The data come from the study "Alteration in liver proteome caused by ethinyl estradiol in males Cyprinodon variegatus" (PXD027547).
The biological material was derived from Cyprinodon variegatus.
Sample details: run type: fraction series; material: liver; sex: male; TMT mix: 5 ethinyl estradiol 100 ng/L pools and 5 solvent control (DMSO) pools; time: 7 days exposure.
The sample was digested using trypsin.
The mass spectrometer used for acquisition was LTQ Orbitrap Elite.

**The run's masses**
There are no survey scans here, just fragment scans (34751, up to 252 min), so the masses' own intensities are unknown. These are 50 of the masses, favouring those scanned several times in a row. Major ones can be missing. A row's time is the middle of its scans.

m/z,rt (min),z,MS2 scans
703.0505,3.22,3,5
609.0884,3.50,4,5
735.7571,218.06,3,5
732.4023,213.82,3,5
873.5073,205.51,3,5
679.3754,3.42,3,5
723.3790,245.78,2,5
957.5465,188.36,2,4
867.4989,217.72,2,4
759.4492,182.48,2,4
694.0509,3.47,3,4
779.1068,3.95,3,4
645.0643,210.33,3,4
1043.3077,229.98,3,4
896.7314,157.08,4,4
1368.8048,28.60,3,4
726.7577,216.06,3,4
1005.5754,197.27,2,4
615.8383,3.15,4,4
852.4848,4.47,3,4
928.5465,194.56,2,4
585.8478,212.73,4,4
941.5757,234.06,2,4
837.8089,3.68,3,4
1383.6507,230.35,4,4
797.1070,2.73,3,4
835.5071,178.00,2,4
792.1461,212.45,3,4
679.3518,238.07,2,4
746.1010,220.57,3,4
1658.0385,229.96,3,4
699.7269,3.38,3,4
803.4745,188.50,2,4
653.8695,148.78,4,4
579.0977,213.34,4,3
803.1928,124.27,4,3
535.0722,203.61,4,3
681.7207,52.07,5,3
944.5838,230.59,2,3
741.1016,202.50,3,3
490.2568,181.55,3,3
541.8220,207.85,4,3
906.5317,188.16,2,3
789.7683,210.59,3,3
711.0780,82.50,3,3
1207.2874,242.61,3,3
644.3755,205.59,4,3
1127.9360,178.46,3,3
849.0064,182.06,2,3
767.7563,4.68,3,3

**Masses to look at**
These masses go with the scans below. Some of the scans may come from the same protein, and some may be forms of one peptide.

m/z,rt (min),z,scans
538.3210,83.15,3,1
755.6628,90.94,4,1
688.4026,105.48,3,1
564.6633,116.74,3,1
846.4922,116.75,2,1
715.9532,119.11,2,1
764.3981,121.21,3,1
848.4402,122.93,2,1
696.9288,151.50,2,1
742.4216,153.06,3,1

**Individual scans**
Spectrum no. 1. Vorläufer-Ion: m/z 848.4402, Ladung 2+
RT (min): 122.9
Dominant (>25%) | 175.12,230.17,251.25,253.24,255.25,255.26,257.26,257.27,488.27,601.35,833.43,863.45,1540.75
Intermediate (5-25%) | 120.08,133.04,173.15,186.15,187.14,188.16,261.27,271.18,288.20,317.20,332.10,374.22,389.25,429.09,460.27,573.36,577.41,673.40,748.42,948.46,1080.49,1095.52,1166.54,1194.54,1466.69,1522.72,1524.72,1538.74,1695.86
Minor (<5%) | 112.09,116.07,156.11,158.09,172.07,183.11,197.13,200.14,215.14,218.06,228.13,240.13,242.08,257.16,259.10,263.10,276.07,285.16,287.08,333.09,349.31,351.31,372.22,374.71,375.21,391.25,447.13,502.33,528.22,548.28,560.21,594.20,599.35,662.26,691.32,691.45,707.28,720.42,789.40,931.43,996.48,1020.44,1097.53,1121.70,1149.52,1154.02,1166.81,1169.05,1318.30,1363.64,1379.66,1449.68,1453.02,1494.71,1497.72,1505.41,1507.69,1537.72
Top hit: [+229.1629]-SGNLFDC[+57.0215]GNLTIR
Certainty: confident, 99%
Source protein: 3-methyl-2-oxobutanoate dehydrogenase (2-methylpropanoyl-transferring) (A0A3Q2CKP8)
Marked peaks: 230.17 is intact tag; 833.43 is y7; 175.12 is y1; 863.45 is b6; 601.35 is b4; 488.27 is b3; 1194.54 is b9; 1695.86 is prec; 573.36 is a4; 460.27 is a3; 332.10 is internal C[+57.0215]GN; 1095.52 is y9; 120.08 is immonium F; 317.20 is b1; 748.42 is b5; 1080.49 is b8; 374.22 is b2; 288.20 is y2; 948.46 is y8; 389.25 is y3; 673.40 is y6; 133.04 is immonium C(cam); 271.18 is y2-NH3; 1166.54 is a9; 599.35 is y5-NH3; 447.13 is internal DC[+57.0215]GN; 720.42 is a5; 158.09 is y1-NH3; 502.33 is y4; 285.16 is internal GNL; 372.22 is y3-NH3; 931.43 is y8-NH3; 112.09 is immonium R-NH3; 333.09 is internal DC[+57.0215]G

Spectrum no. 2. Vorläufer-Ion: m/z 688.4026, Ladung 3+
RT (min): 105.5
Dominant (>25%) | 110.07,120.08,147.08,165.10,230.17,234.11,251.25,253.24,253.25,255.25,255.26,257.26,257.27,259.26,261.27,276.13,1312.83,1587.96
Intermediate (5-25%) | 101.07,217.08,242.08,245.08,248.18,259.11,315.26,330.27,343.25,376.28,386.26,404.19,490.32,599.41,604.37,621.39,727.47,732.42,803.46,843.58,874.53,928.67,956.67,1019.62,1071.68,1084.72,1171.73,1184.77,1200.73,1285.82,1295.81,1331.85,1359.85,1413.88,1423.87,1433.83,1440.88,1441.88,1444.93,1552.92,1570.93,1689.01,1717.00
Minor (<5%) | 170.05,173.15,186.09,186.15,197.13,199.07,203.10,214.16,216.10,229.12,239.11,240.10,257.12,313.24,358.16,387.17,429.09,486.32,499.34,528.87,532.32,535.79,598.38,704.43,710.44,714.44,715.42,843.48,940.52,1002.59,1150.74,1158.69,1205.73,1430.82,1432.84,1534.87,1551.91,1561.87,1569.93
Top hit: FQQIK[+229.1629]QK[+229.1629]IDEISQ
Certainty: confident, 99%
Source protein: Apolipoprotein C-I (A0A3Q2ECG4)
Marked peaks: 120.08 is immonium F; 230.17 is intact tag; 1587.96 is b9; 147.08 is y1; 234.11 is y2; 276.13 is b2; 1689.01 is a10; 217.08 is y2-NH3; 599.41 is internal QIK[+229.1629]; 1717.00 is b10; 1331.85 is a7; 101.07 is immonium Q; 1359.85 is b7; 404.19 is b3; 956.67 is internal IK[+229.1629]QK[+229.1629]; 259.11 is b2-NH3; 843.58 is internal K[+229.1629]QK[+229.1629]; 1570.93 is b9-NH3; 874.53 is b5; 727.47 is internal QQIK[+229.1629]; 715.42 is internal K[+229.1629]IDE; 714.44 is internal QK[+229.1629]ID; 216.10 is y2-H2O; 358.16 is internal IDE; 1002.59 is b6; 387.17 is b3-NH3

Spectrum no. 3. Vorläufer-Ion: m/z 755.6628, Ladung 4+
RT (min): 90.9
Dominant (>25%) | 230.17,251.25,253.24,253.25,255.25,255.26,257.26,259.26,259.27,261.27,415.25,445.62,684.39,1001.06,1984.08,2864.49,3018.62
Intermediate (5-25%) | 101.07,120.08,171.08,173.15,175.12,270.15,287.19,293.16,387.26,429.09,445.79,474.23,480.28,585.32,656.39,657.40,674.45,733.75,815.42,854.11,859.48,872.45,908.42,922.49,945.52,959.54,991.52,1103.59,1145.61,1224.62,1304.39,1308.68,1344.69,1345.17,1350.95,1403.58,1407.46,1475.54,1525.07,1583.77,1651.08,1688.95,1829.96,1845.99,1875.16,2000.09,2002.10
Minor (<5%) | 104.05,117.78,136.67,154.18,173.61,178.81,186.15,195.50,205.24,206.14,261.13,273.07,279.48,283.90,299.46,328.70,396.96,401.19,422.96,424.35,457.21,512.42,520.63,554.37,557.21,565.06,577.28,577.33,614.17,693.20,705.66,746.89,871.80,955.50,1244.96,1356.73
Top hit: unknown

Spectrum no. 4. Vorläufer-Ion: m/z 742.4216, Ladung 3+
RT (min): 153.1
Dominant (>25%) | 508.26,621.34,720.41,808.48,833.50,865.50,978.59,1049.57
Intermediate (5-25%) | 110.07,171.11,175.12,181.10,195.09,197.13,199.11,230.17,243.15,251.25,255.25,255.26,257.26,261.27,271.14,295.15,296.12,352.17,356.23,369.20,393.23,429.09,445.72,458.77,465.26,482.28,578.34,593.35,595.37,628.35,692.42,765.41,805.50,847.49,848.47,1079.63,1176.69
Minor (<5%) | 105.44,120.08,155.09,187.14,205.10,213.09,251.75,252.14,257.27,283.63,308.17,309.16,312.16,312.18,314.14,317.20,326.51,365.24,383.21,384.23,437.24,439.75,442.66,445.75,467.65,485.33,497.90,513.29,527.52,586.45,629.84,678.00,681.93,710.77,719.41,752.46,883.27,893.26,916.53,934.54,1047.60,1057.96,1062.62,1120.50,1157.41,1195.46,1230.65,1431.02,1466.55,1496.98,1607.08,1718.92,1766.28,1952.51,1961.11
Top hit: [+229.1629]-YDLVLTDPTIGGGVLLGHR
Certainty: confident, 99%
Source protein: UDP-glucuronosyltransferase (A0A3Q2CUY6)
Marked peaks: 865.50 is y9; 720.41 is b4; 621.34 is b3; 508.26 is b2; 1049.57 is b7; 978.59 is y10; 833.50 is b5; 808.48 is y8; 175.12 is y1; 1176.69 is y12; 230.17 is intact tag; 181.10 is internal PT-H2O; 171.11 is internal IG; 199.11 is internal PT; 692.42 is a4; 1079.63 is y11; 110.07 is immonium H; 352.17 is y3-NH3; 295.15 is y2-NH3; 393.23 is b1; 593.35 is a3; 595.37 is y5; 195.09 is internal GH; 369.20 is y3; 848.47 is y9-NH3; 271.14 is internal GGGV; 805.50 is a5; 578.34 is y5-NH3; 296.12 is internal TDP-H2O; 482.28 is y4; 465.26 is y4-NH3; 213.09 is internal DP; 934.54 is b6; 308.17 is internal LGH; 916.53 is b6-H2O; 314.14 is internal TDP; 365.24 is a1; 312.18 is y2

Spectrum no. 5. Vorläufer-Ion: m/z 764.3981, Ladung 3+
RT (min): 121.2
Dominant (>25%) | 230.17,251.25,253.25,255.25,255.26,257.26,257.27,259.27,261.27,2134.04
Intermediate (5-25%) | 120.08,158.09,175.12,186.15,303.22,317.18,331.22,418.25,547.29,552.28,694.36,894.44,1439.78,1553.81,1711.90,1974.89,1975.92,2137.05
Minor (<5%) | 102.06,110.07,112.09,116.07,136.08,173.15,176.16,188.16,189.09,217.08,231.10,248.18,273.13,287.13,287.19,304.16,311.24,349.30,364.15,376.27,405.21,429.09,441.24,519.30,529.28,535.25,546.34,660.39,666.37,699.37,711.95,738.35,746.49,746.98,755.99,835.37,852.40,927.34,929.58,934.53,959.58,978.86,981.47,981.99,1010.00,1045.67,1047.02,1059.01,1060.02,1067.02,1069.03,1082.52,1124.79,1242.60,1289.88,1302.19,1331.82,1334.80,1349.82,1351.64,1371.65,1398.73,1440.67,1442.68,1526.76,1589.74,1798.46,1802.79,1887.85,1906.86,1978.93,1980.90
Top hit: [+229.1629]-TSEFAESTK[+229.1629]NWFTER
Certainty: confident, 99%
Source protein: Apolipoprotein C-I (A0A3Q2ECG4)
Marked peaks: 230.17 is intact tag; 175.12 is y1; 547.29 is b3; 694.36 is b4; 120.08 is immonium F; 1553.81 is b10; 331.22 is b1; 303.22 is a1; 552.28 is y4; 418.25 is b2; 1439.78 is b9; 158.09 is y1-NH3; 894.44 is b6; 981.47 is b7; 738.35 is y5; 835.37 is y6-NH3; 519.30 is a3; 112.09 is immonium R-NH3; 852.40 is y6; 699.37 is y9++; 102.06 is immonium E; 535.25 is y4-NH3; 287.13 is y2-NH3; 405.21 is y3; 304.16 is y2; 1082.52 is b8; 666.37 is a4; 529.28 is b3-H2O

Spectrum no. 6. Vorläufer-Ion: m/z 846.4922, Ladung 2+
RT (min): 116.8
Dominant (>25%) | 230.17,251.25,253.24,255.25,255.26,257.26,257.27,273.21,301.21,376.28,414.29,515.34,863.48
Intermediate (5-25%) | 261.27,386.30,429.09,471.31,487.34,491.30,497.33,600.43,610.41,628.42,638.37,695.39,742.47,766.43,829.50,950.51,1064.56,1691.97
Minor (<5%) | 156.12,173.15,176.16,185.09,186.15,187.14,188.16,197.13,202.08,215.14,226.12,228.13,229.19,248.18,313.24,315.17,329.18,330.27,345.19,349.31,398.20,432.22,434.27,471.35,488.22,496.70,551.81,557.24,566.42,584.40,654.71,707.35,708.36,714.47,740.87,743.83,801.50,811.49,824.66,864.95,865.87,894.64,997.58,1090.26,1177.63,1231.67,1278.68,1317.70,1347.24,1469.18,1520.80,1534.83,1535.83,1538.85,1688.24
Top hit: [+229.1629]-AITINSPAGFDK[+229.1629]
Certainty: confident, 99%
Source protein: UDP-glucuronosyltransferase (A0A3Q2CUY6)
Marked peaks: 230.17 is intact tag; 301.21 is b1; 515.34 is b3; 376.28 is y1; 414.29 is b2; 863.48 is y6; 273.21 is a1; 386.30 is a2; 742.47 is b5; 628.42 is b4; 695.39 is y4; 950.51 is y7; 829.50 is b6; 1064.56 is y8; 491.30 is y2; 497.33 is b3-H2O; 766.43 is y5; 600.43 is a4; 487.34 is a3; 638.37 is y3; 610.41 is b4-H2O; 1691.97 is prec; 714.47 is a5; 488.22 is internal PAGFD; 801.50 is a6; 997.58 is b8; 811.49 is b6-H2O; 226.12 is internal PAG; 329.18 is internal TIN; 315.17 is internal INS

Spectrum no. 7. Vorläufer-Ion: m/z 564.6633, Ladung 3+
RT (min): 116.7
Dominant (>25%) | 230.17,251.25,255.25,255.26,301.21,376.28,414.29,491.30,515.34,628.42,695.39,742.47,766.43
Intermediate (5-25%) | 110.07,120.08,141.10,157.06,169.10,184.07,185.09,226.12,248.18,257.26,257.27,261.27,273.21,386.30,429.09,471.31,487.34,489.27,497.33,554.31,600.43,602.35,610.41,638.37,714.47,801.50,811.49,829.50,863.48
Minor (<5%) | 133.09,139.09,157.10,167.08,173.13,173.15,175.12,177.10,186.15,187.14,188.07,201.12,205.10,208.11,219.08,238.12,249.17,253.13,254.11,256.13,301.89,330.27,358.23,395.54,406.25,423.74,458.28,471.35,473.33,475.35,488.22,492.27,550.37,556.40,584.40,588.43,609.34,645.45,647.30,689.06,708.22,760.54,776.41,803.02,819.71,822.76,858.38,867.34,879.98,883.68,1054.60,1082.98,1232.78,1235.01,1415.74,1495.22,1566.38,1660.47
Same neutral mass as scan 6, at another charge and at about the same time. Recurring here: scan 6's b5, b6, y1, y2, y3, y4, y5 and y6.
Top hit: [+229.1629]-AITINSPAGFDK[+229.1629]
Certainty: confident, 99%
Source protein: UDP-glucuronosyltransferase (A0A3Q2CUY6)
Marked peaks: 515.34 is b3; 695.39 is y4; 628.42 is b4; 230.17 is intact tag; 376.28 is y1; 414.29 is b2; 742.47 is b5; 766.43 is y5; 491.30 is y2; 301.21 is b1; 120.08 is immonium F; 497.33 is b3-H2O; 638.37 is y3; 811.49 is b6-H2O; 141.10 is internal PA-CO; 829.50 is b6; 226.12 is internal PAG; 273.21 is a1; 863.48 is y6; 487.34 is a3; 801.50 is a6; 386.30 is a2; 169.10 is internal PA; 185.09 is internal SP; 610.41 is b4-H2O; 600.43 is a4; 714.47 is a5; 167.08 is internal SP-H2O; 1054.60 is b9; 177.10 is internal GF-CO; 238.12 is internal SPA-H2O; 205.10 is internal GF; 256.13 is internal SPA; 157.10 is internal SP-CO; 488.22 is internal PAGFD

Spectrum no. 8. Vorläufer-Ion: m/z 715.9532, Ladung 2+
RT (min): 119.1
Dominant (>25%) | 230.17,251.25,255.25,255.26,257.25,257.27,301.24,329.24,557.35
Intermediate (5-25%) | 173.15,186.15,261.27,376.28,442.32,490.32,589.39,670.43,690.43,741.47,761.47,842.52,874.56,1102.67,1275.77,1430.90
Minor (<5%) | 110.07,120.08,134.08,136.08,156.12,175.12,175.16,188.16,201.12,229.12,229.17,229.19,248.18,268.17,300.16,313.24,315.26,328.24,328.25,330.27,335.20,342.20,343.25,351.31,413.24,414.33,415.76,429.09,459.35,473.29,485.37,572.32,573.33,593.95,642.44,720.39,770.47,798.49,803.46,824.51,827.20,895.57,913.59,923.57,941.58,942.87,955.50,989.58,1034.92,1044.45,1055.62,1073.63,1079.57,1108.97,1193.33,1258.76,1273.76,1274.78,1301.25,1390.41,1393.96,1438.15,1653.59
Top hit: [+229.1629]-VLDIATVNK[+229.1629]
Certainty: confident, 99%
Source protein: UDP-glucuronosyltransferase (A0A3Q2CUY6)
Marked peaks: 230.17 is intact tag; 557.35 is b3; 301.24 is a1; 329.24 is b1; 1430.90 is prec; 490.32 is y2; 376.28 is y1; 741.47 is b5; 670.43 is b4; 761.47 is y5; 589.39 is y3; 690.43 is y4; 874.56 is y6; 442.32 is b2; 842.52 is b6; 1102.67 is y8; 989.58 is y7; 824.51 is b6-H2O; 642.44 is a4; 923.57 is b7-H2O; 342.20 is internal LDI; 941.58 is b7; 473.29 is y2-NH3; 913.59 is a7; 413.24 is internal LDIA; 414.33 is a2; 1055.62 is b8; 300.16 is internal DIA

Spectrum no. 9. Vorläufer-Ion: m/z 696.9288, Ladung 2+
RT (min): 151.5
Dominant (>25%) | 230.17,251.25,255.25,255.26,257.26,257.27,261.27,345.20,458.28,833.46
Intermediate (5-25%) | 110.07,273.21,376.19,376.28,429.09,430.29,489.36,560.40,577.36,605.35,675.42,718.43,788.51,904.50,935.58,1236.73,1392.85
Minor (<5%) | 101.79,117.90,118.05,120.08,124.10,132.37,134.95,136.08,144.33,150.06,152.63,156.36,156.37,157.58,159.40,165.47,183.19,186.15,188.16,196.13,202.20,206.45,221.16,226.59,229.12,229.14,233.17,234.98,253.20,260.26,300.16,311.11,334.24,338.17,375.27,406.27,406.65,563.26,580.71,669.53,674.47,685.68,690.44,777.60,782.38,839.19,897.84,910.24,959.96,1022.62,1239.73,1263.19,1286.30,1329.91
Top hit: [+229.1629]-DIFLDALK[+229.1629]
Certainty: confident, 99%
Source protein: UDP-glucuronosyltransferase (A0A3Q2CUY6)
Marked peaks: 345.20 is b1; 230.17 is intact tag; 833.46 is b5; 458.28 is b2; 1392.85 is prec; 376.28 is y1; 560.40 is y3; 430.29 is a2; 605.35 is b3; 675.42 is y4; 904.50 is b6; 489.36 is y2; 788.51 is y5; 935.58 is y6; 577.36 is a3; 718.43 is b4; 376.19 is internal FLD; 690.44 is a4; 120.08 is immonium F; 300.16 is internal LDA

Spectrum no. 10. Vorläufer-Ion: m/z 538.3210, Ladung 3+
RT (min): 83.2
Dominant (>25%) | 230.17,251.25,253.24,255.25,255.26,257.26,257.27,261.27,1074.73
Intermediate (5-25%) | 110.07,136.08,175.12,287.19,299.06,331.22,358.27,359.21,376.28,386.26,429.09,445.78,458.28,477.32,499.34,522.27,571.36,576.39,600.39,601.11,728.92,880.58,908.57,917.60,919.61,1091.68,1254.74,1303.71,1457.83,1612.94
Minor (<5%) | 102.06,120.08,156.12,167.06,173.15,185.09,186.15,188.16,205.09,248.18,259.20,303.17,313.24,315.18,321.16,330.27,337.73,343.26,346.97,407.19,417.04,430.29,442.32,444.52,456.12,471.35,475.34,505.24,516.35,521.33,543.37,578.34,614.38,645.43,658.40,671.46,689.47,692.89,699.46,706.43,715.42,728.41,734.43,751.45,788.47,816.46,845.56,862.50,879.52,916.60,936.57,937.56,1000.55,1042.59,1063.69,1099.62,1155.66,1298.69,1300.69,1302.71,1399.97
Top hit: [+229.1629]-EVLYK[+229.1629]PSYR
Certainty: fairly confident, 90%
Source protein: UDP-glucuronosyltransferase (A0A3Q2CUY6)
Marked peaks: 230.17 is intact tag; 1612.94 is prec; 1091.68 is b5; 522.27 is y4; 175.12 is y1; 136.08 is immonium Y; 359.21 is b1; 571.36 is b3; 458.28 is b2; 1254.74 is y8; 331.22 is a1; 505.24 is y4-NH3; 1042.59 is y6; 1063.69 is a5; 430.29 is a2; 734.43 is b4; 543.37 is a3; 1155.66 is y7; 706.43 is a4; 578.34 is y7++; 862.50 is y5-NH3; 102.06 is immonium E; 879.52 is y5; 321.16 is y2-NH3

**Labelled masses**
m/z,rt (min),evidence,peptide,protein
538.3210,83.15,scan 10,[+229.1629]-EVLYK[+229.1629]PSYR,UDP-glucuronosyltransferase (A0A3Q2CUY6)
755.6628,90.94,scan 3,unknown,-
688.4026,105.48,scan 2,FQQIK[+229.1629]QK[+229.1629]IDEISQ,Apolipoprotein C-I (A0A3Q2ECG4)
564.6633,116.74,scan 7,[+229.1629]-AITINSPAGFDK[+229.1629],UDP-glucuronosyltransferase (A0A3Q2CUY6)
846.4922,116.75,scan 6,[+229.1629]-AITINSPAGFDK[+229.1629],UDP-glucuronosyltransferase (A0A3Q2CUY6)
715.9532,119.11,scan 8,[+229.1629]-VLDIATVNK[+229.1629],UDP-glucuronosyltransferase (A0A3Q2CUY6)
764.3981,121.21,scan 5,[+229.1629]-TSEFAESTK[+229.1629]NWFTER,Apolipoprotein C-I (A0A3Q2ECG4)
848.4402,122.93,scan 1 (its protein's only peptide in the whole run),[+229.1629]-SGNLFDC[+57.0215]GNLTIR,3-methyl-2-oxobutanoate dehydrogenase (2-methylpropanoyl-transferring) (A0A3Q2CKP8) (rests on one peptide)
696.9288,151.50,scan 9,[+229.1629]-DIFLDALK[+229.1629],UDP-glucuronosyltransferase (A0A3Q2CUY6)
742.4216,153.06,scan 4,[+229.1629]-YDLVLTDPTIGGGVLLGHR,UDP-glucuronosyltransferase (A0A3Q2CUY6)

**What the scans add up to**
- Scans 2 and 5: 2 peptides of Apolipoprotein C-I (A0A3Q2ECG4). These scans cover residues 56-83 of its 83 residues.
- Scans 4, 6, 7, 8, 9 and 10: 5 peptides of UDP-glucuronosyltransferase (A0A3Q2CUY6). These scans cover residues 71-82, 145-163 and 412-437 of its 526 residues.